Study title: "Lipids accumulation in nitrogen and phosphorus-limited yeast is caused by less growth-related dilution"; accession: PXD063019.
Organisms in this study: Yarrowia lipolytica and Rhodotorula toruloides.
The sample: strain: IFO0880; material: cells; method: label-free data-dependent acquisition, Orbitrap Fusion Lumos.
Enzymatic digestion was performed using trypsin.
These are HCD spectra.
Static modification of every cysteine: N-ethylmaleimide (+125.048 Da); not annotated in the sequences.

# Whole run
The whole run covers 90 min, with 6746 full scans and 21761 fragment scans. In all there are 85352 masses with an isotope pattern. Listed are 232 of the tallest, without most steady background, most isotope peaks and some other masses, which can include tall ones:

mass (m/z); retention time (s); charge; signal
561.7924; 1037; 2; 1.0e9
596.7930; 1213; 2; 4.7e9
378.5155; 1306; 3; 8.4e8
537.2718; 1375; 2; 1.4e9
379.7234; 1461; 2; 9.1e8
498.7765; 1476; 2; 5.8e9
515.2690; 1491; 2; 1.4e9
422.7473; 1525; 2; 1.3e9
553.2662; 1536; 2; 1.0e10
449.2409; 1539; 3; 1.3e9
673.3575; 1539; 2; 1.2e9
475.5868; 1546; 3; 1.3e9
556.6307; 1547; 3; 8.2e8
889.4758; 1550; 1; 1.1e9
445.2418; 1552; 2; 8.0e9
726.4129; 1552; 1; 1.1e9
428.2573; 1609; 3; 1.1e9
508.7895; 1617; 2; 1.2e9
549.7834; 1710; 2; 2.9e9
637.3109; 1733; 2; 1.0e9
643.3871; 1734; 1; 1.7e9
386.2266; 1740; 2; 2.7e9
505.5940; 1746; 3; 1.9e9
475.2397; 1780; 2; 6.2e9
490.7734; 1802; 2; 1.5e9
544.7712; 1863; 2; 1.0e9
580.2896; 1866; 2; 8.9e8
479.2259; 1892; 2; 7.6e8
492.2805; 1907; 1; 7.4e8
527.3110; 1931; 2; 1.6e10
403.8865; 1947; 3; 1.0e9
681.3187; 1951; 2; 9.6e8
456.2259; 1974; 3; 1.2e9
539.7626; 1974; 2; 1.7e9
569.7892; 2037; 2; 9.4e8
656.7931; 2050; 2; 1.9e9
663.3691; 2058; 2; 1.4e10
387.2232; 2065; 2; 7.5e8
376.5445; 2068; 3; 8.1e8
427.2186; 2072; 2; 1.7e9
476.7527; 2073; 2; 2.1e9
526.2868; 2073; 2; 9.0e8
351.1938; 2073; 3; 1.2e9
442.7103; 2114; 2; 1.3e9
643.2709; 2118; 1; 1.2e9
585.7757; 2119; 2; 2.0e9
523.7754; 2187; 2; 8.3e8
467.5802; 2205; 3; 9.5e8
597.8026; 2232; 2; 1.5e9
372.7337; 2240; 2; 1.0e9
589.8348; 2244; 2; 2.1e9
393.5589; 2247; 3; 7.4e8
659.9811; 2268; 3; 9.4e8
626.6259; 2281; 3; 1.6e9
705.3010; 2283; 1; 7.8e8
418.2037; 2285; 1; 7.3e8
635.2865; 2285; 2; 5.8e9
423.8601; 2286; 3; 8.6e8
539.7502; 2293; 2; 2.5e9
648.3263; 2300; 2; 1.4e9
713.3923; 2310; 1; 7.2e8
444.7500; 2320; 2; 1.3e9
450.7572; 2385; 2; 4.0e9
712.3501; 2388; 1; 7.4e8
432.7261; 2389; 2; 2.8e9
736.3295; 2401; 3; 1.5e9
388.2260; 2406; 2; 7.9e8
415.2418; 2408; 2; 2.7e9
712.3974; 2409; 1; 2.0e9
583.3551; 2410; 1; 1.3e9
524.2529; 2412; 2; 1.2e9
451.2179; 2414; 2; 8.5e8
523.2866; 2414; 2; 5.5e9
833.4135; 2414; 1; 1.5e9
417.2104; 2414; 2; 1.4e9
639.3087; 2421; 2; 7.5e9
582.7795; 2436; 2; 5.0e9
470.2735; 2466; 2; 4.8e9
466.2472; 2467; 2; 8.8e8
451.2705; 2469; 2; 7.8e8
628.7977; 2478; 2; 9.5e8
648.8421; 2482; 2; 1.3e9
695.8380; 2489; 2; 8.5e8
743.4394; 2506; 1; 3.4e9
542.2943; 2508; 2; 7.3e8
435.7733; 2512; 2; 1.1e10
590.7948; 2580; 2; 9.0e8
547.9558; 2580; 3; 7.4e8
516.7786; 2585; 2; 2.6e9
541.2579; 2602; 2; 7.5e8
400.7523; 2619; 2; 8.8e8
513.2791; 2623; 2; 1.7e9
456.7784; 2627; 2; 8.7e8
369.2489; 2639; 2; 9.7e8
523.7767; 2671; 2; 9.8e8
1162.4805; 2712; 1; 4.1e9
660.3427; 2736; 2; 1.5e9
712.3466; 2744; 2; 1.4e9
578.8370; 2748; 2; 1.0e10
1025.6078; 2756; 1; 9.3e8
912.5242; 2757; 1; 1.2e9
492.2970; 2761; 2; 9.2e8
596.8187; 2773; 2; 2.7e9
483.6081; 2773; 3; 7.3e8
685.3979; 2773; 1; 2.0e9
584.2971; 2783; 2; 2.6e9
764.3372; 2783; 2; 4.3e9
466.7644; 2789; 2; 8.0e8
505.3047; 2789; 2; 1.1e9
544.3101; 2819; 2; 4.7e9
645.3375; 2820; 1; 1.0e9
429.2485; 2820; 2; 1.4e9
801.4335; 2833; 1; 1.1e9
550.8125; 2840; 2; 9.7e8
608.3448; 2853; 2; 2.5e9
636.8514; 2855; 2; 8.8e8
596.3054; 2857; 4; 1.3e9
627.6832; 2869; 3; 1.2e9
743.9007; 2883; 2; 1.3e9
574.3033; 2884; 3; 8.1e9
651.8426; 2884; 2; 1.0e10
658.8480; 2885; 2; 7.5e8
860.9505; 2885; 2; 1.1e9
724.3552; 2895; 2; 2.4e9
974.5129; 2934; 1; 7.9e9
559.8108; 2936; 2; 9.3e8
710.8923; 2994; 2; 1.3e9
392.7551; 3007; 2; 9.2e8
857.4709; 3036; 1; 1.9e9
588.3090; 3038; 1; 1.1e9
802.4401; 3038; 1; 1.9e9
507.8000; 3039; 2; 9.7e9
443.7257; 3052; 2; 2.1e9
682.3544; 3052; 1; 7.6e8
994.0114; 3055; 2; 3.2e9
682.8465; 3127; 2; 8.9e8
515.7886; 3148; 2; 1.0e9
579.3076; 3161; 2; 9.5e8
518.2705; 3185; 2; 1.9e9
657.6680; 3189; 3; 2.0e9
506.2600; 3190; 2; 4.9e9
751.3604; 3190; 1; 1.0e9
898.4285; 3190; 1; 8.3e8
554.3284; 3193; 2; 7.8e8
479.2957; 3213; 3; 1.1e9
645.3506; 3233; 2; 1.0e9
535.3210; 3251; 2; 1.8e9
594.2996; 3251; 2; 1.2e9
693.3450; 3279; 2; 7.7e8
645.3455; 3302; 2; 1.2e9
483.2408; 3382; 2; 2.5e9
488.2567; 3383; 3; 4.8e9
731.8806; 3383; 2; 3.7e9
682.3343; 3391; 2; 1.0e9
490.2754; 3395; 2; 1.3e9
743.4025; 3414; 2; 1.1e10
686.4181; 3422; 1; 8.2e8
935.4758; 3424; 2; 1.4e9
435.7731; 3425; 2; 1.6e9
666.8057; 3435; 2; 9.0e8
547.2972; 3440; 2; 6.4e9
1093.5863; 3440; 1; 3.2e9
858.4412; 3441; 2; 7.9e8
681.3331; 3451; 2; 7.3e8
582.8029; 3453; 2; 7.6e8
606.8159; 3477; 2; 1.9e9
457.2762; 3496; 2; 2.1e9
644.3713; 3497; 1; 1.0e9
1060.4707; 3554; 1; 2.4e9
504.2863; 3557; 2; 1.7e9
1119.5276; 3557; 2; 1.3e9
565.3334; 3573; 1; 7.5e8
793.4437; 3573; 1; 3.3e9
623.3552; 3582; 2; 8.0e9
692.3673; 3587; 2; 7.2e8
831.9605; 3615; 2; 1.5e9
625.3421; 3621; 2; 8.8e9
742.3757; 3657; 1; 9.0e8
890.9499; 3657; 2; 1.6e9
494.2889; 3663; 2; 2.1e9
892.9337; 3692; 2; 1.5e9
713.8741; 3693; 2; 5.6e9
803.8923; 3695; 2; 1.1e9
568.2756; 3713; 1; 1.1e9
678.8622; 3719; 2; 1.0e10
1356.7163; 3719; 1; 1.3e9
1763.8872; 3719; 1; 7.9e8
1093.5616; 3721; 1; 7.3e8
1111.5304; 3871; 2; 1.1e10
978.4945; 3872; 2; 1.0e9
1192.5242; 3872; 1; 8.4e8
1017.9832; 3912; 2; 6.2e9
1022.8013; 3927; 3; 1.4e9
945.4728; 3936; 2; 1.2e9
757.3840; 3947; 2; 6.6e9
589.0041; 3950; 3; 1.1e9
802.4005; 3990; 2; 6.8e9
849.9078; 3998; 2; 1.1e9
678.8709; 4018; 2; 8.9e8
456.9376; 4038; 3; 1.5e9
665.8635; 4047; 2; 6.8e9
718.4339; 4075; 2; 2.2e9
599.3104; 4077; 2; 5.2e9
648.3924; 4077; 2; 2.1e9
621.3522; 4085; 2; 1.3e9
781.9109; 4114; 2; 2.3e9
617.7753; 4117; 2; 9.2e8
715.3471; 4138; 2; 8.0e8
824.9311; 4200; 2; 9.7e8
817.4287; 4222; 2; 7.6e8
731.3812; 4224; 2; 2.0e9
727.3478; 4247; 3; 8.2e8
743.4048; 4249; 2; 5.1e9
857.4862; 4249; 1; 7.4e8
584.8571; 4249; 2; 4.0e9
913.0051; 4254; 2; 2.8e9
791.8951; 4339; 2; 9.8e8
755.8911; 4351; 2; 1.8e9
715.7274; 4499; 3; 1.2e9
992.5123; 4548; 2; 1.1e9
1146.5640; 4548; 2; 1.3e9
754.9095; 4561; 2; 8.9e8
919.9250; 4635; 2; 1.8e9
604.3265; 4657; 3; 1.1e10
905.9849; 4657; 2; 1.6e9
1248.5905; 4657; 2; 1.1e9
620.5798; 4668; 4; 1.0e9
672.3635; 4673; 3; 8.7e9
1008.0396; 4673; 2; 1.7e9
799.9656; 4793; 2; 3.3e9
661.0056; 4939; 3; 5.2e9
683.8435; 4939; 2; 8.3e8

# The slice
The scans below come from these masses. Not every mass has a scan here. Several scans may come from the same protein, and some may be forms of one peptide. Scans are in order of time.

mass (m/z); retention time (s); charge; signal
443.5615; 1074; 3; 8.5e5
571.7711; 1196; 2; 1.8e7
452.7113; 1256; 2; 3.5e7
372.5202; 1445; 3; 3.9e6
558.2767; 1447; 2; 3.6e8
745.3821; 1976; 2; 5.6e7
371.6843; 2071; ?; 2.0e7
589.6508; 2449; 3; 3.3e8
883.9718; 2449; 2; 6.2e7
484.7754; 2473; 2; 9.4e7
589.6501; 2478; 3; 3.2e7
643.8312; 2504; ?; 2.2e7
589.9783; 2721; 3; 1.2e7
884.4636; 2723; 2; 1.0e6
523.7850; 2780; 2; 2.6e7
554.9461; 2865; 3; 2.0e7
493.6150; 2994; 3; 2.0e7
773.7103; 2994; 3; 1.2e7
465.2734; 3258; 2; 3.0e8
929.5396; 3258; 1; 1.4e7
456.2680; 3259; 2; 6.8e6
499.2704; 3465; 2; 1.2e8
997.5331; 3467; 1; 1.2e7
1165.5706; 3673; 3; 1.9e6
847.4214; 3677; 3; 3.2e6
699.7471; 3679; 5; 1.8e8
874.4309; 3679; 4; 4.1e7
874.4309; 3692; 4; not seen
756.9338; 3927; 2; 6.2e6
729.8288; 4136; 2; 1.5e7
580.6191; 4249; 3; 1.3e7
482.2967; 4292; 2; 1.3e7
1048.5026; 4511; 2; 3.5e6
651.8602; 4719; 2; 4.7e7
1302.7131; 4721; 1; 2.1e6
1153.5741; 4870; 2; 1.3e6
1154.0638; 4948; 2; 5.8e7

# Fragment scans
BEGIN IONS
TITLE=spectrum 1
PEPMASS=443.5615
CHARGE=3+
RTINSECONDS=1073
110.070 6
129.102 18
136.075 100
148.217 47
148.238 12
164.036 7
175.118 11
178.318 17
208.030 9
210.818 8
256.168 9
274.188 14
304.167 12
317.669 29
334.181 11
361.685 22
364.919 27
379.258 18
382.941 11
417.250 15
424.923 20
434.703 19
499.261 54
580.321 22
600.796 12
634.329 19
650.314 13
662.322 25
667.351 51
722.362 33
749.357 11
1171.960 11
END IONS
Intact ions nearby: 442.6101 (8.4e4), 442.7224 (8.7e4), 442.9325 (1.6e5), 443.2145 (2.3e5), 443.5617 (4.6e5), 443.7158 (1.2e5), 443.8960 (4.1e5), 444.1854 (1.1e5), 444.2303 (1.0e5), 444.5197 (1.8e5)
Shortlist:
* GRDIGYSYNRK, 75%
* other, 25%
Protein: orotate phosphoribosyltransferase (FGENESH: predicted gene_13.243, A0A0K3CPC3), if the peptide is right
Matched peaks: y1-18 (129.102); Imm-Y (136.075); y5(2+) (334.181); y3 (417.250); b5 (499.261); y4 (580.321); a6 (634.329); y5-17 (650.314); b6 (662.322); y5 (667.351); b7 (749.357)

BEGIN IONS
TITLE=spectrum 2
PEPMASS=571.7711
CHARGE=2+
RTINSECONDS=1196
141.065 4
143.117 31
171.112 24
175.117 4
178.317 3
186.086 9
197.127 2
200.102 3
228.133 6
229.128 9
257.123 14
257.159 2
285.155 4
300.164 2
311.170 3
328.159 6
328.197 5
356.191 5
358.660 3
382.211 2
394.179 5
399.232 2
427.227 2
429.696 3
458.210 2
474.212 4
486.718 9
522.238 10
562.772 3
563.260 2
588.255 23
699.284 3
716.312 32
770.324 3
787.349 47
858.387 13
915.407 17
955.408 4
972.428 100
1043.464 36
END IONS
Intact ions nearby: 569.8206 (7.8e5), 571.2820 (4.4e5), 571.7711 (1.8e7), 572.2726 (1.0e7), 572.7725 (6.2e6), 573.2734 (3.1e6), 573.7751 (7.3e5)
Shortlist:
* VAGGAAQNCAR, 99%
Protein: Adenosine kinase (FGENESH: predicted gene_1.17, A0A0K3CAI2)
Matched peaks: a2 (143.117); b2 (171.112); y1 (175.117); internal AGG (186.086); internal AQ (200.102); b3 (228.133); y2-17 (229.128); internal AGGA (257.123); a4 (257.159); b4 (285.155); internal GAAQ (328.159); a5 (328.197); b5 (356.191); y5(2+) (358.660); y6(2+) (394.179); a6 (399.232); b6 (427.227); y7(2+) (429.696); y8(2+) (458.210); y3 (474.212); y9(2+) (486.718); y10(2+) (522.238); p-17(2+) (563.260); y4 (588.255); y5-17 (699.284); y5 (716.312); y6-17 (770.324); y6 (787.349); y7 (858.387); y8 (915.407); y9-17 (955.408); y9 (972.428); y10 (1043.464)

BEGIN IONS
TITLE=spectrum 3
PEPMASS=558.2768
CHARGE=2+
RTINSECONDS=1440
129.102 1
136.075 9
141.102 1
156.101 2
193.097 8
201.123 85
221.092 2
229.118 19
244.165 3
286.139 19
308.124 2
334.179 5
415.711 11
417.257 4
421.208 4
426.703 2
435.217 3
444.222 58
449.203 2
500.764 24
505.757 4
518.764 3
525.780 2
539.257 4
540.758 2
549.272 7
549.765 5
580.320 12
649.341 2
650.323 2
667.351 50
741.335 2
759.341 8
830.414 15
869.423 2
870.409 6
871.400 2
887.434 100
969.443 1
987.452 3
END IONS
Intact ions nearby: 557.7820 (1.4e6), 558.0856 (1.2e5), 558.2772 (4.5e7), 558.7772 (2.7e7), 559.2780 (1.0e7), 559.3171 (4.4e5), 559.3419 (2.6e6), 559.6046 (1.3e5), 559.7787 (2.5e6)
Shortlist:
* DIGYSYNRK, 99%
Protein: orotate phosphoribosyltransferase (FGENESH: predicted gene_13.243, A0A0K3CPC3)
Matched peaks: y1-18 (129.102); Imm-Y (136.075); internal GY-28 (193.097); a2 (201.123); internal GY (221.092); b2 (229.118); b3 (286.139); internal GYS (308.124); y5(2+) (334.179); y6(2+) (415.711); y3 (417.257); a4 (421.208); y7-18(2+) (435.217); y7(2+) (444.222); b4 (449.203); y8(2+) (500.764); p-18(2+) (549.272); p-17(2+) (549.765); y4 (580.320); y5-18 (649.341); y5-17 (650.323); y5 (667.351); y6 (830.414); y7-18 (869.423); y7-17 (870.409); y7 (887.434); b8 (969.443)

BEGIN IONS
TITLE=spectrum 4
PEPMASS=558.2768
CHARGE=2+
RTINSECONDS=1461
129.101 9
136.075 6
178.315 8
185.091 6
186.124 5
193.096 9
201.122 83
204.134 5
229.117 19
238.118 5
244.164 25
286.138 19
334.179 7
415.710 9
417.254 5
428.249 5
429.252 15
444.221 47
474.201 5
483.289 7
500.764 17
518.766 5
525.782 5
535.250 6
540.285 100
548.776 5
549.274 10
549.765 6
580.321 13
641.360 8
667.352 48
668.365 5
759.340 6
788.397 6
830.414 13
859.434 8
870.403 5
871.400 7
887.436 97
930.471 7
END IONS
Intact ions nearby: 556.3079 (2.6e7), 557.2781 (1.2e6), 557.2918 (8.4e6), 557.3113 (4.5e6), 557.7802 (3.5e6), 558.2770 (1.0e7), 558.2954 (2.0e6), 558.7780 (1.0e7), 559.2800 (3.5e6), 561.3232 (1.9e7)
The same precursor as scan 3 and at about the same time. Shared peaks include scan 3's y4, y5, y5(2+), y6, y6(2+), y7, y7(2+) and y8(2+).
Shortlist:
* DIGYSYNRK, 99%
Protein: orotate phosphoribosyltransferase (FGENESH: predicted gene_13.243, A0A0K3CPC3)
Matched peaks: y1-18 (129.101); Imm-Y (136.075); a2 (201.122); b2 (229.117); b3 (286.138); y5(2+) (334.179); y6(2+) (415.710); y3 (417.254); y7(2+) (444.221); y8(2+) (500.764); p-18(2+) (549.274); p-17(2+) (549.765); y4 (580.321); y5 (667.352); y6 (830.414); y7-17 (870.403); y7 (887.436)
Probably co-isolated: PSAAM(ox)SAPAAPK/2 at m/z 557.78, with b2 (185.091); y2 (244.164); b5 (474.201); y5 (483.289); y7 (641.360); y8 (788.397); y9 (859.434); b10 (871.400); y10 (930.471)

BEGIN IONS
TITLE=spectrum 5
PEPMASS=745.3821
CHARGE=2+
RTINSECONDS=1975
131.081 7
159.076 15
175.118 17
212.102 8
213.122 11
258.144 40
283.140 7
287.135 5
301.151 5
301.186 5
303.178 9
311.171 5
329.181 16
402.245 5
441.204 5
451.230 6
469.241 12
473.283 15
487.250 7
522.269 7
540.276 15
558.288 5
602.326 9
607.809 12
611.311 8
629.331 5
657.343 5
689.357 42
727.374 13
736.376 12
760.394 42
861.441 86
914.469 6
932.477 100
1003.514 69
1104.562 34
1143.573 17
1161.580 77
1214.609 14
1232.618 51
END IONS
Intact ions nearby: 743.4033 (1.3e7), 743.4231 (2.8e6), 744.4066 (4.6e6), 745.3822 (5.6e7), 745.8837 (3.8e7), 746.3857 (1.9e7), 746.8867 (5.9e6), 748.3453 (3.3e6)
Shortlist:
* SAVAGTAATASEAVQR, 99%
Protein: Exonuclease V-a 5' deoxyribonuclease-domain containing protein (AAT19DRAFT_10702, A0A2S9ZZI5)
Matched peaks: a2 (131.081); b2 (159.076); y1 (175.118); b3 (258.144); internal AGTA (301.151); a4 (301.186); y2 (303.178); b4-18 (311.171); b4 (329.181); y3 (402.245); b6-18 (469.241); y4 (473.283); b6 (487.250); b7-18 (540.276); b7 (558.288); y5 (602.326); y13-18(2+) (607.809); b8-18 (611.311); y14-18(2+) (657.343); y6 (689.357); p-18(2+) (736.376); y7 (760.394); y8 (861.441); y9-18 (914.469); y9 (932.477); y10 (1003.514); y11 (1104.562); y12-18 (1143.573); y12 (1161.580); y13-18 (1214.609); y13 (1232.618)

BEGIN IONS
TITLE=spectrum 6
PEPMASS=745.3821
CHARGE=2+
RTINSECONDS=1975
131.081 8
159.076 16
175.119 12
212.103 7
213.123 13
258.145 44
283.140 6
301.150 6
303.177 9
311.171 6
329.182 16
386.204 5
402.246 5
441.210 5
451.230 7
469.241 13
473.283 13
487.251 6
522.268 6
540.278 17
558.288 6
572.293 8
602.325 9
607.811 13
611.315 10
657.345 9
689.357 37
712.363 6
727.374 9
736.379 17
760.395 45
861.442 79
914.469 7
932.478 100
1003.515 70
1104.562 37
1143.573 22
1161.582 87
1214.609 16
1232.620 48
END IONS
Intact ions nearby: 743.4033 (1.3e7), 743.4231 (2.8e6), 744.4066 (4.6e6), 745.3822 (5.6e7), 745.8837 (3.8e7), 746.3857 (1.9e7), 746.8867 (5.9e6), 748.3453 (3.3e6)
Same precursor as scan 5 and at about the same time. Shared peaks include that scan's y6, y7, y8, y9, y10, y11, y12 and y13.
Shortlist:
* SAVAGTAATASEAVQR, 99%
Protein: Exonuclease V-a 5' deoxyribonuclease-domain containing protein (AAT19DRAFT_10702, A0A2S9ZZI5)
Matched peaks: a2 (131.081); b2 (159.076); y1 (175.119); b3 (258.145); internal AGTA (301.150); y2 (303.177); b4-18 (311.171); b4 (329.182); b5 (386.204); y3 (402.246); b6-18 (469.241); y4 (473.283); b6 (487.251); b7-18 (540.278); b7 (558.288); y12-18(2+) (572.293); y5 (602.325); y13-18(2+) (607.811); b8-18 (611.315); y14-18(2+) (657.345); y6 (689.357); b9-18 (712.363); p-18(2+) (736.379); y7 (760.395); y8 (861.442); y9-18 (914.469); y9 (932.478); y10 (1003.515); y11 (1104.562); y12-18 (1143.573); y12 (1161.582); y13-18 (1214.609); y13 (1232.620)

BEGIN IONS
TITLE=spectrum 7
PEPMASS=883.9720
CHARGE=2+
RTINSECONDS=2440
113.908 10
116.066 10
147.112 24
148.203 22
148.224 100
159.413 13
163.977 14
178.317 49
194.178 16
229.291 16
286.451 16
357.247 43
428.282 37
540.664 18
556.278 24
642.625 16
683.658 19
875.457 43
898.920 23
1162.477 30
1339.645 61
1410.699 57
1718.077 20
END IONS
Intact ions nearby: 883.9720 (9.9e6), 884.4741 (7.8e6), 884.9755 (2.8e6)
Shortlist:
* RLNGQEEANVVEAPIK, 90%
Protein: DnaJ family protein (Rt10032_c21g6493, A0A511KRG8)
Matched peaks: y1 (147.112); y3 (357.247); y4 (428.282); b10(2+) (556.278); p-17(2+) (875.457); b12 (1339.645); b13 (1410.699)

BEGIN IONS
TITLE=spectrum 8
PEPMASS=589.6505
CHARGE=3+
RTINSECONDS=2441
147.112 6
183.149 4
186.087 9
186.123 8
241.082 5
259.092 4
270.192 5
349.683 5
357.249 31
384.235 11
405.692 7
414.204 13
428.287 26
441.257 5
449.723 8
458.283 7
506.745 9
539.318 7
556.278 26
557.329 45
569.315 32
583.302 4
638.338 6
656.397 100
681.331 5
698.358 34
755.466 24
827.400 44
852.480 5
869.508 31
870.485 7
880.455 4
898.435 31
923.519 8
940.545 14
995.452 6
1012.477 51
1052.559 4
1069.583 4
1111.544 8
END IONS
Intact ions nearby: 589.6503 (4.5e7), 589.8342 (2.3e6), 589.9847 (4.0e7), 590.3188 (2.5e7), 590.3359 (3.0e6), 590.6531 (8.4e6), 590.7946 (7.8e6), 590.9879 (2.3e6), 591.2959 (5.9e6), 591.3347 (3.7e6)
The same neutral mass as scan 7, at another charge and at about the same time. Recurring here: that scan's b10(2+), y1, y3 and y4.
Shortlist:
* RLNGQEEANVVEAPIK, 99%
Protein: DnaJ family protein (Rt10032_c21g6493, A0A511KRG8)
Matched peaks: y1 (147.112); internal GQ (186.087); internal EE-18 (241.082); internal EE (259.092); b2 (270.192); b6(2+) (349.683); y3 (357.249); b3 (384.235); b7-17(2+) (405.692); b7(2+) (414.204); y4 (428.287); b4 (441.257); b8(2+) (449.723); b9(2+) (506.745); y5-18 (539.318); b10(2+) (556.278); y5 (557.329); b5 (569.315); y6 (656.397); b6-17 (681.331); b6 (698.358); y7 (755.466); b7 (827.400); y8-17 (852.480); y8 (869.508); b8 (898.435); y9-17 (923.519); y9 (940.545); b9-17 (995.452); b9 (1012.477); y10-17 (1052.559); y10 (1069.583); b10 (1111.544)

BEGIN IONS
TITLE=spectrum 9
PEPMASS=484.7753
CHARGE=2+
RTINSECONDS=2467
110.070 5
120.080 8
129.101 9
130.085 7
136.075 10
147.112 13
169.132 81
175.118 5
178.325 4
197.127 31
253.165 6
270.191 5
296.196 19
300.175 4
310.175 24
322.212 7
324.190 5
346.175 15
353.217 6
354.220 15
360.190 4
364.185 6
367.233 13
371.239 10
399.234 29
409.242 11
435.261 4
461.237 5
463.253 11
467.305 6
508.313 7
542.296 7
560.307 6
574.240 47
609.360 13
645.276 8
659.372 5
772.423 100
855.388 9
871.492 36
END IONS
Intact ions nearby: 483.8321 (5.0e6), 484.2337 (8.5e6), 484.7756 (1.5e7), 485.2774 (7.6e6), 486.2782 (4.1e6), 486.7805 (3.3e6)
Shortlist:
* PVYTVVYK, 99%
Protein: BY PROTMAP: gi|342319356|gb|EGU11305.1| polyketide synthase [Rhodotorula glutinis ATCC 204091] (FGENESH: predicted gene_1.270, A0A0K3C4A0)
Matched peaks: y1-18 (129.101); y1-17 (130.085); Imm-Y (136.075); y1 (147.112); a2 (169.132); b2 (197.127); y2 (310.175); internal VYT-18 (346.175); b3 (360.190); internal VYT (364.185); y3 (409.242); b4 (461.237); internal VYTV (463.253); y4 (508.313); b5-18 (542.296); b5 (560.307); y5 (609.360); b6 (659.372); y6 (772.423); y7 (871.492)

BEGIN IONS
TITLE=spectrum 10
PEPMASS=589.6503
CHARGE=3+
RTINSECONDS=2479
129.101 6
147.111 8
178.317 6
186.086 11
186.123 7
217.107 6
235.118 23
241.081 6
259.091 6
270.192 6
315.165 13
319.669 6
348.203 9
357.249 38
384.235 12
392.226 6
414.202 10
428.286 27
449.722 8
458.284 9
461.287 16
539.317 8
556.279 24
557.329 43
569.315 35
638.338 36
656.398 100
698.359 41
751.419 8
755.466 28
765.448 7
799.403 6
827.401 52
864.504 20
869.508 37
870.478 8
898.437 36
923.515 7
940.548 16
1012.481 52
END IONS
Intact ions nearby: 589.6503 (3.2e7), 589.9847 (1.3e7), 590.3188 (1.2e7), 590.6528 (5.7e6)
The same neutral mass as scan 7, in a different charge state. Recurring here: that scan's b10(2+), y1, y3 and y4.
Shortlist:
* RLNGQEEANVVEAPIK, 99%
Protein: DnaJ family protein (Rt10032_c21g6493, A0A511KRG8)
Matched peaks: y1-18 (129.101); y1 (147.111); internal GQ (186.086); internal EE-18 (241.081); internal EE (259.091); b2 (270.192); y3 (357.249); b3 (384.235); b7(2+) (414.202); y4 (428.286); b8(2+) (449.722); y5-18 (539.317); b10(2+) (556.279); y5 (557.329); b5 (569.315); y6 (656.398); b6 (698.359); y7 (755.466); a7 (799.403); b7 (827.401); y8 (869.508); b8 (898.437); y9-17 (923.515); y9 (940.548); b9 (1012.481)

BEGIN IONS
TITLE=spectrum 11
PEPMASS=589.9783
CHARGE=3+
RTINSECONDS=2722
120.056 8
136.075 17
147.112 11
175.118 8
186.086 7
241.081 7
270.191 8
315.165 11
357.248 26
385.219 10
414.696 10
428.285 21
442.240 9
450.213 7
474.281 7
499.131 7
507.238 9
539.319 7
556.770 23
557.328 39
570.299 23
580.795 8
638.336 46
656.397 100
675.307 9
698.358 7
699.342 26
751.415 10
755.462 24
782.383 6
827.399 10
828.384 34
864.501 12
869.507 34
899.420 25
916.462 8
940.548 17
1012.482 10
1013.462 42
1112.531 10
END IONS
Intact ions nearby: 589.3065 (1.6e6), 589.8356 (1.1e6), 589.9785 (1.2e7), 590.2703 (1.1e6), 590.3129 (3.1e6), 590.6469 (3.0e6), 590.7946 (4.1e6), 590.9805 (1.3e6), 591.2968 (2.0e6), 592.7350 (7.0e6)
Relative to scan 8, this peptide measures about 0.98 Da heavier. The peaks in common include scan 8's y1, y3, y4, y5, y6, y7, y8 and y9. Moved by the same mass: that scan's b3 to 385.219, b4 to 442.240, b5 to 570.299, b6 to 699.342, b7 to 828.384.
Shortlist:
* RLN(deam)GQEEANVVEAPIK, 98%
Protein: DnaJ family protein (Rt10032_c21g6493, A0A511KRG8)
Matched peaks: y1 (147.112); internal GQ (186.086); b2 (270.191); y3 (357.248); b3 (385.219); b7(2+) (414.696); y4 (428.285); b4 (442.240); b8(2+) (450.213); b9(2+) (507.238); y5-18 (539.319); b10(2+) (556.770); y5 (557.328); b5 (570.299); y6 (656.397); b6 (699.342); y7 (755.462); b7 (828.384); y8 (869.507); b8 (899.420); y9 (940.548); b9 (1013.462); b10 (1112.531)

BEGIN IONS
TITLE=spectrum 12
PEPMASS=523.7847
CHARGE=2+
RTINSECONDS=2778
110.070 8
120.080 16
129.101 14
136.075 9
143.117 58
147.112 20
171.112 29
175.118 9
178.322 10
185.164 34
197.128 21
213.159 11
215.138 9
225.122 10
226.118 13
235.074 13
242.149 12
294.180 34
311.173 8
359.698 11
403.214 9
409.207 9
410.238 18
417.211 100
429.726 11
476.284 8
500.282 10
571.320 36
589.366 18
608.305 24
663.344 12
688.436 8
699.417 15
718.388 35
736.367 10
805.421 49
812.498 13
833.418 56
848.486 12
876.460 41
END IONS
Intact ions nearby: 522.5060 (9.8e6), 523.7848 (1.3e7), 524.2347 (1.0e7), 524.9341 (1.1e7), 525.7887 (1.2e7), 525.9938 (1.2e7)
Shortlist: unassigned

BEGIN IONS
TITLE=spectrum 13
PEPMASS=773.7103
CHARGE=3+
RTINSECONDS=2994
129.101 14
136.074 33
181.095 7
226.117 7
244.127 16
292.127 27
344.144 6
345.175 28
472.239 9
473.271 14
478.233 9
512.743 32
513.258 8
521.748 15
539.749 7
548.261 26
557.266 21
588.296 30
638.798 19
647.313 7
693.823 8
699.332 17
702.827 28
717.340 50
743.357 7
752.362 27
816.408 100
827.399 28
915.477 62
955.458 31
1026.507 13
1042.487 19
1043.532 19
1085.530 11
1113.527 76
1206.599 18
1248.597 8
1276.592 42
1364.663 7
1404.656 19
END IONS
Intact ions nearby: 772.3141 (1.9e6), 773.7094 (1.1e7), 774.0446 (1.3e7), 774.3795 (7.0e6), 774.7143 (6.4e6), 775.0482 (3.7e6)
Shortlist:
* AANDREGLQSAYQVVEDKPTGA, 99%
Protein: Adenosine kinase (FGENESH: predicted gene_1.17, A0A0K3CAI2)
Matched peaks: Imm-Y (136.074); internal DK (244.127); internal YQ (292.127); internal VED (344.144); y4 (345.175); internal VEDK (472.239); y5 (473.271); b9(2+) (478.233); b10-18(2+) (512.743); b10(2+) (521.748); b11-18(2+) (548.261); b11(2+) (557.266); y6 (588.296); b12(2+) (638.798); b13-18(2+) (693.823); y7-18 (699.332); b13(2+) (702.827); y7 (717.340); b14-18(2+) (743.357); b14(2+) (752.362); y8 (816.408); b8 (827.399); y9 (915.477); b9 (955.458); y10-17 (1026.507); b10 (1042.487); y10 (1043.532); a11 (1085.530); b11 (1113.527); y11 (1206.599); a12 (1248.597); b12 (1276.592); y13 (1364.663); b13 (1404.656)

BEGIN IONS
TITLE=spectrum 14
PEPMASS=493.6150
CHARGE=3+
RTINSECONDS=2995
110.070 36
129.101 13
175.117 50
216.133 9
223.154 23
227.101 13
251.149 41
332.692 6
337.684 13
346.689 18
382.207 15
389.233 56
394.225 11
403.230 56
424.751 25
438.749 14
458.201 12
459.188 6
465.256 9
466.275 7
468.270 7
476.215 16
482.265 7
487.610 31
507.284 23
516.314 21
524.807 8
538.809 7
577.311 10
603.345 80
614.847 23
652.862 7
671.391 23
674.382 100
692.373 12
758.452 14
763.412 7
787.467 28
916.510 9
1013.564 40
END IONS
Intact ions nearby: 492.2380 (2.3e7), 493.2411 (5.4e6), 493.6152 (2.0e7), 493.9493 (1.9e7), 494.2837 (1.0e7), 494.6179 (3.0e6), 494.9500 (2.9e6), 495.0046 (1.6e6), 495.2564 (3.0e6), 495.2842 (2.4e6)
Shortlist:
* HLSKPEIASLIDR, 99%
Protein: Adenosine kinase (FGENESH: predicted gene_1.17, A0A0K3CAI2)
Matched peaks: Imm-H (110.070); y1 (175.117); internal SK (216.133); a2 (223.154); internal PE (227.101); b2 (251.149); b6-18(2+) (337.684); b6(2+) (346.689); b7-18(2+) (394.225); y3 (403.230); b8(2+) (438.749); b4 (466.275); b9(2+) (482.265); p-18(3+) (487.610); y9(2+) (507.284); y4 (516.314); b10(2+) (538.809); y5 (603.345); y11(2+) (614.847); b12(2+) (652.862); y12(2+) (671.391); y6 (674.382); b6 (692.373); y7 (787.467); y8 (916.510); y9 (1013.564)

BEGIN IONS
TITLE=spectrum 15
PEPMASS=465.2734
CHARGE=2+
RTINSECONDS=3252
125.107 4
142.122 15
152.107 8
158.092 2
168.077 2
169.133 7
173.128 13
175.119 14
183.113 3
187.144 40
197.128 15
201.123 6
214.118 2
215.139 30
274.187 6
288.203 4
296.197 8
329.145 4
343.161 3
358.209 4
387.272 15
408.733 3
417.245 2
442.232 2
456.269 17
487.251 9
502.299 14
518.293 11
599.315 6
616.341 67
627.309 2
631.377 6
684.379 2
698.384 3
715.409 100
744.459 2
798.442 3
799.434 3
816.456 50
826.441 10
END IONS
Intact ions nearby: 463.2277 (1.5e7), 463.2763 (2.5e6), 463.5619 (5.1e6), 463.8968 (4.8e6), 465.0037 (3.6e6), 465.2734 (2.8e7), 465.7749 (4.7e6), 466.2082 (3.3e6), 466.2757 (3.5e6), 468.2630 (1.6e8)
Shortlist:
* LTVNDLVR, 99%
Protein: Mitochondrial aspartate-glutamate transporter AGC1 (FGENESH: predicted gene_9.465, A0A0K3CJZ1)
Matched peaks: y1-17 (158.092); internal TV-28 (173.128); y1 (175.119); internal TV-18 (183.113); a2 (187.144); b2-18 (197.128); internal TV (201.123); internal VN (214.118); b2 (215.139); y2 (274.187); b3-18 (296.197); internal VND (329.145); internal NDL (343.161); y6(2+) (358.209); y3 (387.272); y7(2+) (408.733); internal VNDL (442.232); p-18(2+) (456.269); y4 (502.299); y5-17 (599.315); y5 (616.341); y6-17 (698.384); y6 (715.409); y7-18 (798.442); y7-17 (799.434); y7 (816.456)

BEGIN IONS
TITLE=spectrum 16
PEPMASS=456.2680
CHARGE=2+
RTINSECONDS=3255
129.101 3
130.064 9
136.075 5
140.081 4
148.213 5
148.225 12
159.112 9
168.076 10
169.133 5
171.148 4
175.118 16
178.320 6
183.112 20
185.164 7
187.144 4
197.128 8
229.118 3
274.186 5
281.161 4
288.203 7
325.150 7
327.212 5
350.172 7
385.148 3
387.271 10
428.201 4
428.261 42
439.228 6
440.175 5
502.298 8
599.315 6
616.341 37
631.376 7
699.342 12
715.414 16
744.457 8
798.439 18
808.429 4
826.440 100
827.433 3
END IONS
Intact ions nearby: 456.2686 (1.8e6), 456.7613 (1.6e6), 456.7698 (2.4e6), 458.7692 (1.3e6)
Against scan 15, this peptide measures about 18.01 Da lighter. Shared peaks include scan 15's y1, y2, y3, y4, y5 and y6. Shifted by that mass: that scan's b2 to 197.128, y7 to 798.439.
Shortlist:
* LT(-h2o)VNDLVR, 90%
Protein: Mitochondrial aspartate-glutamate transporter AGC1 (FGENESH: predicted gene_9.465, A0A0K3CJZ1)
Matched peaks: a2 (169.133); y1 (175.118); b2 (197.128); y2 (274.186); y3 (387.271); y4 (502.298); y5-17 (599.315); y5 (616.341); y6 (715.414); y7 (798.439)

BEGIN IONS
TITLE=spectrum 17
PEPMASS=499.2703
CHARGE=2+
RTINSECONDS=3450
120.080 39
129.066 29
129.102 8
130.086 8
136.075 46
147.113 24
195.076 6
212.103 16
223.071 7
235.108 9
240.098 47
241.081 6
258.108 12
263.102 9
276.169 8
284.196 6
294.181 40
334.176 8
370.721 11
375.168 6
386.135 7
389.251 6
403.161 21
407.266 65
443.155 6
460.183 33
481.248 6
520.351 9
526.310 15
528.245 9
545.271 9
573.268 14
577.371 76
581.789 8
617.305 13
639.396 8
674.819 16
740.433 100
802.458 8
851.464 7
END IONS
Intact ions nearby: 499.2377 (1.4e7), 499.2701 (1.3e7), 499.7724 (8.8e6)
Shortlist:
* EQYGILFK, 99%
Protein: Mitochondrial aspartate-glutamate transporter AGC1 (FGENESH: predicted gene_9.465, A0A0K3CJZ1)
Matched peaks: Imm-F (120.080); y1-18 (129.102); y1-17 (130.086); Imm-Y (136.075); y1 (147.113); b2-18 (240.098); b2-17 (241.081); b2 (258.108); y2-18 (276.169); internal GIL (284.196); y2 (294.181); internal YGI (334.176); y6(2+) (370.721); b3-18 (403.161); y3 (407.266); b4-18 (460.183); y4 (520.351); b5-18 (573.268); y5 (577.371); y6 (740.433); y7-17 (851.464)

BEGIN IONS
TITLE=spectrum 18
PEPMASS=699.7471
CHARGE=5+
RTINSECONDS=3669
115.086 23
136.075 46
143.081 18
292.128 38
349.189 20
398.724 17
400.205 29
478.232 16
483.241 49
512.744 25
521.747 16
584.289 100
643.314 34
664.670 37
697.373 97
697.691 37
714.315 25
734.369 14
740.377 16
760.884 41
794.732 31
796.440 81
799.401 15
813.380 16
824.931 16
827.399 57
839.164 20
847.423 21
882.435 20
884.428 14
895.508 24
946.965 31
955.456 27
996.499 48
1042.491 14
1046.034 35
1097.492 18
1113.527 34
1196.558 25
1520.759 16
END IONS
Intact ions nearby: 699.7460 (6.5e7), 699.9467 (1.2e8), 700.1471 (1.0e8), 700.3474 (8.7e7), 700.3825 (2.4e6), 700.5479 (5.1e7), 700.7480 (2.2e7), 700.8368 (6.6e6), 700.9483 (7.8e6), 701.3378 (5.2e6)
Relative to scan 13, this peptide measures about 1175.59 Da heavier. The peaks in common include scan 13's b8, b9, b9(2+), b10, b10(2+) and b11. Moved by the same mass: scan 13's y4 to 1520.759 (y14 here).
Shortlist:
* AANDREGLQSAYQVVEDKPTGACAVVITGHNR, 99%
Protein: Adenosine kinase (FGENESH: predicted gene_1.17, A0A0K3CAI2)
Matched peaks: a2 (115.086); Imm-Y (136.075); b2 (143.081); internal YQ (292.128); y6(2+) (349.189); y7(2+) (398.724); b9(2+) (478.232); y4 (483.241); b10-18(2+) (512.744); b10(2+) (521.747); y5 (584.289); y18(3+) (664.670); y6 (697.373); y19(3+) (697.691); b7 (714.315); y20(3+) (740.377); y14(2+) (760.884); y21(3+) (794.732); y7 (796.440); a8 (799.401); y15(2+) (824.931); b8 (827.399); y23(3+) (847.423); y8 (895.508); y17(2+) (946.965); b9 (955.456); y18(2+) (996.499); b10 (1042.491); y19(2+) (1046.034); b11 (1113.527); y14 (1520.759)

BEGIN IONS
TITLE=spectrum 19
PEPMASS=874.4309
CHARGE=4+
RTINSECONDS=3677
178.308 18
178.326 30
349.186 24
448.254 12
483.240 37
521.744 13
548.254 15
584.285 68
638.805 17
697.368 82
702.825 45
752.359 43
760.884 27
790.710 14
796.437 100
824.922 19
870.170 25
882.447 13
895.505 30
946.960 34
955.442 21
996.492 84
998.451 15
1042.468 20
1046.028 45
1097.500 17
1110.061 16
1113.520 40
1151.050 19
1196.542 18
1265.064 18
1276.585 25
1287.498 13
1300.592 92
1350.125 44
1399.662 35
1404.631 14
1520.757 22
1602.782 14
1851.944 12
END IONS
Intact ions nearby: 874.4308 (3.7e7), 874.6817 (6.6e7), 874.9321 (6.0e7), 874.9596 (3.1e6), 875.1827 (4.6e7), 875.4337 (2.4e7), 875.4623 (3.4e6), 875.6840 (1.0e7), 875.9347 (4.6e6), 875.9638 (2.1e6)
The same neutral mass as scan 18, in a different charge state and at about the same time. The peaks in common include that scan's y7, y8, y14, y14(2+), y15(2+), y17(2+), y18(2+) and y19(2+).
Shortlist:
* AANDREGLQSAYQVVEDKPTGACAVVITGHNR, 99%
Protein: Adenosine kinase (FGENESH: predicted gene_1.17, A0A0K3CAI2)
Matched peaks: y6(2+) (349.186); y8(2+) (448.254); y4 (483.240); b10(2+) (521.744); b11-18(2+) (548.254); y5 (584.285); b12(2+) (638.805); y6 (697.368); b13(2+) (702.825); b14(2+) (752.359); y14(2+) (760.884); y7 (796.437); y15(2+) (824.922); p-17(4+) (870.170); y16(2+) (882.447); y8 (895.505); y17(2+) (946.960); b9 (955.442); y18(2+) (996.492); b10 (1042.468); y19(2+) (1046.028); y20(2+) (1110.061); b11 (1113.520); b22(2+) (1151.050); b23(2+) (1265.064); b12 (1276.585); b24(2+) (1300.592); b25(2+) (1350.125); b26(2+) (1399.662); b13 (1404.631); y14 (1520.757); b15 (1602.782)

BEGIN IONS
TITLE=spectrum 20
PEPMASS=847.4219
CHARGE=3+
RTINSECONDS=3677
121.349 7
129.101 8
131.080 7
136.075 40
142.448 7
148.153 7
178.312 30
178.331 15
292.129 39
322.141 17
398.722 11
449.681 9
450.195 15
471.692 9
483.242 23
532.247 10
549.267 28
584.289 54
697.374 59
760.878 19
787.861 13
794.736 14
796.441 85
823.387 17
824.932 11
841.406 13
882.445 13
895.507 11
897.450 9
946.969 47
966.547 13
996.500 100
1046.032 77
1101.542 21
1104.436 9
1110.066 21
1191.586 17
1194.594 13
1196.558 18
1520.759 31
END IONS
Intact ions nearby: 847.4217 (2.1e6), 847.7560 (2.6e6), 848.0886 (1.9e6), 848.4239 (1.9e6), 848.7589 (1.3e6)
Relative to scan 19, this peptide measures about 954.45 Da lighter. The peaks in common include that scan's y14, y14(2+), y15(2+), y16(2+), y17(2+), y18(2+), y19(2+) and y20(2+). Moved by the same mass: that scan's b12 to 322.141 (b3 here).
Shortlist:
* SAYQVVEDKPTGACAVVITGHNR, 99%
Protein: Adenosine kinase (FGENESH: predicted gene_1.17, A0A0K3CAI2)
Matched peaks: a2 (131.080); Imm-Y (136.075); internal YQ (292.129); b3 (322.141); y7(2+) (398.722); b4 (450.195); y4 (483.242); b5 (549.267); y5 (584.289); y6 (697.374); y14(2+) (760.878); b14(2+) (787.861); y21(3+) (794.736); y7 (796.441); b15(2+) (823.387); y15(2+) (824.932); y16(2+) (882.445); y8 (895.507); y17(2+) (946.969); y9 (966.547); y18(2+) (996.500); y19(2+) (1046.032); y20-17(2+) (1101.542); y20(2+) (1110.066); y21(2+) (1191.586); y10 (1194.594); y14 (1520.759)

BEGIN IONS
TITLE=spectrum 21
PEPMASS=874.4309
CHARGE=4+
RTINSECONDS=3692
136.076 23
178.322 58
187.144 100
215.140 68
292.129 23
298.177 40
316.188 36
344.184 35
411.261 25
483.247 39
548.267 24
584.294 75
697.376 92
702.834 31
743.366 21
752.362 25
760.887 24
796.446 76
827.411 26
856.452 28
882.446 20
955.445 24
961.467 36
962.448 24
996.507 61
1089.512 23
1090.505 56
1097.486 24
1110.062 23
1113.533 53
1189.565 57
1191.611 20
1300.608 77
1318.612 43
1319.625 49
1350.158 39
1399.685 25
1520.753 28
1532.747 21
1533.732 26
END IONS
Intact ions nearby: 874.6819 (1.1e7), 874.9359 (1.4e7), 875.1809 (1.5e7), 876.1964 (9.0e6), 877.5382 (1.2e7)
The same precursor as scan 19 and at about the same time. Shared peaks include scan 19's y5, y6, y7, y14, y14(2+), y16(2+), y18(2+) and y20(2+).
Shortlist:
* AANDREGLQSAYQVVEDKPTGACAVVITGHNR, 90%
Protein: Adenosine kinase (FGENESH: predicted gene_1.17, A0A0K3CAI2)
Matched peaks: Imm-Y (136.076); internal IT-28 (187.144); internal IT (215.140); internal YQ (292.129); y4 (483.247); b11-18(2+) (548.267); y5 (584.294); y6 (697.376); b13(2+) (702.834); b14-18(2+) (743.366); b14(2+) (752.362); y14(2+) (760.887); y7 (796.446); b8 (827.411); y16(2+) (882.446); b9 (955.445); y18(2+) (996.507); y20(2+) (1110.062); b11 (1113.533); y21(2+) (1191.611); b24(2+) (1300.608); b25(2+) (1350.158); b26(2+) (1399.685); y14 (1520.753)

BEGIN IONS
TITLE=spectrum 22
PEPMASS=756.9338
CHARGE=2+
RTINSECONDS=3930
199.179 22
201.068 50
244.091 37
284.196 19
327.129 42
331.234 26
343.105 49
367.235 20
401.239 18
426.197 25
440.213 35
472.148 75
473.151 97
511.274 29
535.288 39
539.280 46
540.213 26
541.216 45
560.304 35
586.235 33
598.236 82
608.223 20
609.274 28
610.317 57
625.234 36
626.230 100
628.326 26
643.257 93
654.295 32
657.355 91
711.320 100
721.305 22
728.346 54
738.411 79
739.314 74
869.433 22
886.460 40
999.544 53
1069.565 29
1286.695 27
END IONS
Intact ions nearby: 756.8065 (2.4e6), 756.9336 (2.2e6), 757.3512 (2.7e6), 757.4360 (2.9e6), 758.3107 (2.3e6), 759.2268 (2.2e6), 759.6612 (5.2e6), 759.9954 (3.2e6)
Shortlist:
* LLSSLLQPEAATAAK, 90%
Protein: Exonuclease V-a 5' deoxyribonuclease-domain containing protein (AAT19DRAFT_10702, A0A2S9ZZI5)
Matched peaks: a2 (199.179); b4 (401.239); y9-17 (869.433); y9 (886.460); y10 (999.544); y13 (1286.695)

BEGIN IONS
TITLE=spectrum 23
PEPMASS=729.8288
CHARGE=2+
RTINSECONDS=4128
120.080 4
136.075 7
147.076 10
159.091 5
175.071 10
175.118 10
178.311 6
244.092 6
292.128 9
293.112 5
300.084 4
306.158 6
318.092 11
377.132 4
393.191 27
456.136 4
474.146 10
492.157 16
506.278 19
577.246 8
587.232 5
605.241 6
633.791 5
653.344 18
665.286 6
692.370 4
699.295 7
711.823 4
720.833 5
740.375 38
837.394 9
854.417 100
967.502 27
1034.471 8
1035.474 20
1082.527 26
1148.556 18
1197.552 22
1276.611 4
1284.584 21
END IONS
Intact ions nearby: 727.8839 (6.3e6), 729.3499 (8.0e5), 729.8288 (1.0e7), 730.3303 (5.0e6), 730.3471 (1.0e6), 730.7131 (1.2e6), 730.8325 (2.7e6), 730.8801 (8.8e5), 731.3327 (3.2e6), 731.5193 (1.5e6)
Shortlist:
* SSSDDINSFLSMR, 99%
Protein: GTP-binding protein (AAT19DRAFT_12918, A0A2T0AD06)
Matched peaks: Imm-F (120.080); a2 (147.076); b2 (175.071); y1 (175.118); b3-18 (244.092); internal SDD-18 (300.084); y2 (306.158); internal SDD (318.092); b4 (377.132); y3 (393.191); b5-18 (474.146); b5 (492.157); y4 (506.278); a6 (577.246); b6-18 (587.232); b6 (605.241); y11-18(2+) (633.791); y5 (653.344); y6 (740.375); y7-17 (837.394); y7 (854.417); y8 (967.502); y9 (1082.527); y10 (1197.552); y11 (1284.584)

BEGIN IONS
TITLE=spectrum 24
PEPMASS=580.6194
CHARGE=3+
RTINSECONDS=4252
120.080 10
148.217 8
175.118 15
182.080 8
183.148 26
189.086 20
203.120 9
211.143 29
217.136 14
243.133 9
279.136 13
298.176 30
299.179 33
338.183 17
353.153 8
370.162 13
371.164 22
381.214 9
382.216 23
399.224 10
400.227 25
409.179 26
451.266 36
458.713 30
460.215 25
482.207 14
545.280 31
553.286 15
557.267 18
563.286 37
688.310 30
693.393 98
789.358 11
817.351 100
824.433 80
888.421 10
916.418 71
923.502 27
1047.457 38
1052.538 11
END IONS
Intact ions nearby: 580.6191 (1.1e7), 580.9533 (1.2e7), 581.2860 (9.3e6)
Shortlist:
* SRSEPMEVMLEIYR, 99%
Protein: non-specific serine/threonine protein kinase (FGENESH: predicted gene_9.447, A0A0K3CLB2)
Matched peaks: y1 (175.118); internal LE (243.133); b5(2+) (279.136); y2 (338.183); b7(2+) (409.179); y3 (451.266); b8(2+) (458.713); b4 (460.215); b5 (557.267); y4-17 (563.286); b6 (688.310); y5 (693.393); a7 (789.358); b7 (817.351); y6 (824.433); a8 (888.421); b8 (916.418); y7 (923.502); b9 (1047.457); y8 (1052.538)

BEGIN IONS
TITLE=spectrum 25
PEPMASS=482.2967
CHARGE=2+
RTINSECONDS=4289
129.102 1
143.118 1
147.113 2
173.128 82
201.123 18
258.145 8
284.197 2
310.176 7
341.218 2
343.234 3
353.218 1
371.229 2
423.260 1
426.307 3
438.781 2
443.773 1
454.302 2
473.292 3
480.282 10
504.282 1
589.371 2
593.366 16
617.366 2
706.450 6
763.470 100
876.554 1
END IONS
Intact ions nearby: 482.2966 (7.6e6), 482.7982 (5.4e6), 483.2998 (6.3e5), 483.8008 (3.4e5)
Shortlist:
* SLGLLGLYK, 99%
Protein: Mitochondrial aspartate-glutamate transporter AGC1 (FGENESH: predicted gene_9.465, A0A0K3CJZ1)
Matched peaks: y1-18 (129.102); y1 (147.113); a2 (173.128); b2 (201.123); b3 (258.145); internal LGL (284.197); y2 (310.176); internal GLLG (341.218); a4 (343.234); b4-18 (353.218); b4 (371.229); y3 (423.260); y8(2+) (438.781); p-18(2+) (473.292); y4 (480.282); y5 (593.366); y6 (706.450); y7 (763.470); y8 (876.554)

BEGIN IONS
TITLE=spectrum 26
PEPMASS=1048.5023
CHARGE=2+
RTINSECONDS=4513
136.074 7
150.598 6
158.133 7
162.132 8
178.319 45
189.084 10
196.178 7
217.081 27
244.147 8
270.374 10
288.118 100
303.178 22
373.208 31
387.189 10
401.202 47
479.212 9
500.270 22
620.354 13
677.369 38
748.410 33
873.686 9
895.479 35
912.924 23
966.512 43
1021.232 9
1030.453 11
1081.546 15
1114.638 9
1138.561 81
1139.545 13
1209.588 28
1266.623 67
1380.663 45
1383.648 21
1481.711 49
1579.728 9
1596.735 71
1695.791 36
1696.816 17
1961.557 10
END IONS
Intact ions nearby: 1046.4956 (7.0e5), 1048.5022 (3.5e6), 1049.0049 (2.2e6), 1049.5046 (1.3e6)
Shortlist:
* SEAIVDTNGAGDAFAGGFLGAR, 99%
Protein: Adenosine kinase (FGENESH: predicted gene_1.17, A0A0K3CAI2)
Matched peaks: a2 (189.084); b2 (217.081); b3 (288.118); y3 (303.178); a4 (373.208); b4 (401.202); b5 (500.270); y6 (620.354); y7 (677.369); y8 (748.410); y9 (895.479); y10 (966.512); y11 (1081.546); y12 (1138.561); y13 (1209.588); y14 (1266.623); y15 (1380.663); y16 (1481.711); y17-17 (1579.728); y17 (1596.735); y18 (1695.791)

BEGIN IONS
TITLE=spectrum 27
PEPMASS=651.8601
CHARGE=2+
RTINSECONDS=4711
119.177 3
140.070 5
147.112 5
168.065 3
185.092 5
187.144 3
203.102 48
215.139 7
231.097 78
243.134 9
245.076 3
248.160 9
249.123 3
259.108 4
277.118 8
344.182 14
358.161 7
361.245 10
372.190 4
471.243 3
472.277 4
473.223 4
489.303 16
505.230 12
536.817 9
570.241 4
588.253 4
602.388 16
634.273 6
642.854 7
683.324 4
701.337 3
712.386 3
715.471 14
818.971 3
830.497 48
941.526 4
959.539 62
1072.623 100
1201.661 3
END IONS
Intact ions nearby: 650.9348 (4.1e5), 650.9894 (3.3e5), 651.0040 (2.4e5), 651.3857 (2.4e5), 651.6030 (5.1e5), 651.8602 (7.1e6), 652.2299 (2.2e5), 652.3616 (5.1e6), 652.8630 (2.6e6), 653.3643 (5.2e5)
Shortlist:
* TELEDLIQLTK, 99%
Protein: BY PROTMAP: gi|342319356|gb|EGU11305.1| polyketide synthase [Rhodotorula glutinis ATCC 204091] (FGENESH: predicted gene_1.270, A0A0K3C4A0)
Matched peaks: y1 (147.112); internal LT-28 (187.144); a2 (203.102); internal LT (215.139); b2 (231.097); internal EL (243.134); internal ED (245.076); y2 (248.160); b3 (344.182); internal LED (358.161); y3 (361.245); internal LEDL (471.243); y4-17 (472.277); b4 (473.223); y4 (489.303); y9(2+) (536.817); b5-18 (570.241); b5 (588.253); y5 (602.388); p-18(2+) (642.854); b6-18 (683.324); b6 (701.337); y6 (715.471); y7 (830.497); y8-18 (941.526); y8 (959.539); y9 (1072.623); y10 (1201.661)

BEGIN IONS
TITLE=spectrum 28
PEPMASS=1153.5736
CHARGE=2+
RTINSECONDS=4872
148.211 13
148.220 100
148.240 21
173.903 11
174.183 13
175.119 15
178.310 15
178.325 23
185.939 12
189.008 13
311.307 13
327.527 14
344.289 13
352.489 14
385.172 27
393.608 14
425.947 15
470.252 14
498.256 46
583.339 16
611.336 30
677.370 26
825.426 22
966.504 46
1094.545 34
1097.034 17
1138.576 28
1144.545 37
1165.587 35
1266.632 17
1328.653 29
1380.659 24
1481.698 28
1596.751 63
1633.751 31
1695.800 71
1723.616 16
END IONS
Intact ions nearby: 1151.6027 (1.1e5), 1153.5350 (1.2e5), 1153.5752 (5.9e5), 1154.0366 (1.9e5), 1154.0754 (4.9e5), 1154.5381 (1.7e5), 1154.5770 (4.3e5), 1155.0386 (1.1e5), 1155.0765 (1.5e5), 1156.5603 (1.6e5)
Relative to scan 26, this peptide measures about 210.14 Da heavier. The peaks in common include that scan's y7, y10, y12, y14, y15, y16, y17 and y18. Shifted by that mass: scan 26's b3 to 498.256 (b5 here), b4 to 611.336 (b6 here).
Shortlist:
* LPSEAIVDTNGAGDAFAGGFLGAR, 90%
Protein: Adenosine kinase (FGENESH: predicted gene_1.17, A0A0K3CAI2)
Matched peaks: y1 (175.119); internal PSEA (385.172); b5 (498.256); a6 (583.339); b6 (611.336); y7 (677.370); b8 (825.426); y10 (966.504); y23(2+) (1097.034); y12 (1138.576); y14 (1266.632); y15 (1380.659); y16 (1481.698); y17 (1596.751); y18 (1695.800)

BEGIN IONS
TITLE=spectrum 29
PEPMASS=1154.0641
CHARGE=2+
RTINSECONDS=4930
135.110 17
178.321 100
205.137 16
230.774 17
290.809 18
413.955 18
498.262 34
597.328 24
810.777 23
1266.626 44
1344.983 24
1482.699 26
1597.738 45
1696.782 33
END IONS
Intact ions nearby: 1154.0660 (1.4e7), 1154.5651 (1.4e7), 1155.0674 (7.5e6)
Relative to scan 28, this peptide measures about 0.98 Da heavier. Shared peaks include scan 28's b5 and y14. Moved by the same mass: scan 28's y16 to 1482.699, y17 to 1597.738, y18 to 1696.782.
Shortlist:
* LPSEAIVDTN(deam)GAGDAFAGGFLGAR, 60%
* other, 40%
Protein: Adenosine kinase (FGENESH: predicted gene_1.17, A0A0K3CAI2), if the peptide is right
Matched peaks: b5 (498.262); internal PSEAIV (597.328); y14 (1266.626); y16 (1482.699); y17 (1597.738); y18 (1696.782)

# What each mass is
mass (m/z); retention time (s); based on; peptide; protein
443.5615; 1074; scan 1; GRDIGYSYNRK (uncertain); orotate phosphoribosyltransferase (A0A0K3CPC3), if the peptide is right
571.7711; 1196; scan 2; VAGGAAQNCAR; Adenosine kinase (A0A0K3CAI2)
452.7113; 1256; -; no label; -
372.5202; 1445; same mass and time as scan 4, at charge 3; DIGYSYNRK; orotate phosphoribosyltransferase (A0A0K3CPC3)
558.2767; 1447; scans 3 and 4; DIGYSYNRK; orotate phosphoribosyltransferase (A0A0K3CPC3)
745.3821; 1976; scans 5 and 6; SAVAGTAATASEAVQR; Exonuclease V-a 5' deoxyribonuclease-domain containing protein (A0A2S9ZZI5)
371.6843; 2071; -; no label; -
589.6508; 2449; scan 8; RLNGQEEANVVEAPIK; DnaJ family protein (A0A511KRG8)
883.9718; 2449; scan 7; RLNGQEEANVVEAPIK; DnaJ family protein (A0A511KRG8)
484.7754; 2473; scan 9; PVYTVVYK; BY PROTMAP: gi|342319356|gb|EGU11305.1| polyketide synthase [Rhodotorula glutinis ATCC 204091] (A0A0K3C4A0)
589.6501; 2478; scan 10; RLNGQEEANVVEAPIK; DnaJ family protein (A0A511KRG8)
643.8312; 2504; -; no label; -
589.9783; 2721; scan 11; RLN(deam)GQEEANVVEAPIK; DnaJ family protein (A0A511KRG8)
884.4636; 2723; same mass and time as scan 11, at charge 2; RLN(deam)GQEEANVVEAPIK; DnaJ family protein (A0A511KRG8)
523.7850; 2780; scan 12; no label; -
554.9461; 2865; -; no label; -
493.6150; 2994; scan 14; HLSKPEIASLIDR; Adenosine kinase (A0A0K3CAI2)
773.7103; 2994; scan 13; AANDREGLQSAYQVVEDKPTGA; Adenosine kinase (A0A0K3CAI2)
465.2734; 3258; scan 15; LTVNDLVR; Mitochondrial aspartate-glutamate transporter AGC1 (A0A0K3CJZ1)
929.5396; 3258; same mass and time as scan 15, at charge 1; LTVNDLVR; Mitochondrial aspartate-glutamate transporter AGC1 (A0A0K3CJZ1)
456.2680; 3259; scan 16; LT(-h2o)VNDLVR; Mitochondrial aspartate-glutamate transporter AGC1 (A0A0K3CJZ1)
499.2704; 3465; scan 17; EQYGILFK; Mitochondrial aspartate-glutamate transporter AGC1 (A0A0K3CJZ1)
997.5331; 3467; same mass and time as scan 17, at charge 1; EQYGILFK; Mitochondrial aspartate-glutamate transporter AGC1 (A0A0K3CJZ1)
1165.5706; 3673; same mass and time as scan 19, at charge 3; AANDREGLQSAYQVVEDKPTGACAVVITGHNR; Adenosine kinase (A0A0K3CAI2)
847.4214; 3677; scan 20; SAYQVVEDKPTGACAVVITGHNR; Adenosine kinase (A0A0K3CAI2)
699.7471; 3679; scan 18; AANDREGLQSAYQVVEDKPTGACAVVITGHNR; Adenosine kinase (A0A0K3CAI2)
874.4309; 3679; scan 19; AANDREGLQSAYQVVEDKPTGACAVVITGHNR; Adenosine kinase (A0A0K3CAI2)
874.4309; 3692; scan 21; AANDREGLQSAYQVVEDKPTGACAVVITGHNR; Adenosine kinase (A0A0K3CAI2)
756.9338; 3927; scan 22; LLSSLLQPEAATAAK; Exonuclease V-a 5' deoxyribonuclease-domain containing protein (A0A2S9ZZI5)
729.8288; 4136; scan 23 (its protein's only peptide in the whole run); SSSDDINSFLSMR; GTP-binding protein (A0A2T0AD06) (rests on one peptide)
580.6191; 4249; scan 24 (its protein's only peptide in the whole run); SRSEPMEVMLEIYR; non-specific serine/threonine protein kinase (A0A0K3CLB2) (rests on one peptide)
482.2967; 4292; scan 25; SLGLLGLYK; Mitochondrial aspartate-glutamate transporter AGC1 (A0A0K3CJZ1)
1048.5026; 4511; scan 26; SEAIVDTNGAGDAFAGGFLGAR; Adenosine kinase (A0A0K3CAI2)
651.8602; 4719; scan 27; TELEDLIQLTK; BY PROTMAP: gi|342319356|gb|EGU11305.1| polyketide synthase [Rhodotorula glutinis ATCC 204091] (A0A0K3C4A0)
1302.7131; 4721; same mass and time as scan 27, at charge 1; TELEDLIQLTK; BY PROTMAP: gi|342319356|gb|EGU11305.1| polyketide synthase [Rhodotorula glutinis ATCC 204091] (A0A0K3C4A0)
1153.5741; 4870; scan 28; LPSEAIVDTNGAGDAFAGGFLGAR; Adenosine kinase (A0A0K3CAI2)
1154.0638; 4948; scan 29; LPSEAIVDTN(deam)GAGDAFAGGFLGAR (uncertain); Adenosine kinase (A0A0K3CAI2), if the peptide is right

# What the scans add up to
- Scans 2, 13, 14, 18, 19, 20, 21, 26 and 28: 7 peptides of Adenosine kinase (FGENESH: predicted gene_1.17, A0A0K3CAI2). These scans cover residues 60-70, 98-129, 145-157 and 291-314 of its 350 residues. Scan 29 may belong here too.
- Scans 5, 6 and 22: 2 peptides of Exonuclease V-a 5' deoxyribonuclease-domain containing protein (AAT19DRAFT_10702, A0A2S9ZZI5). These scans cover residues 360-374 and 617-632 of its 742 residues.
- Scans 9 and 27: 2 peptides of BY PROTMAP: gi|342319356|gb|EGU11305.1| polyketide synthase [Rhodotorula glutinis ATCC 204091] (FGENESH: predicted gene_1.270, A0A0K3C4A0). These scans cover residues 299-309 and 387-394 of its 471 residues.
- Scans 15, 16, 17 and 25: 3 peptides of Mitochondrial aspartate-glutamate transporter AGC1 (FGENESH: predicted gene_9.465, A0A0K3CJZ1). These scans cover residues 89-96, 442-449 and 513-521 of its 693 residues.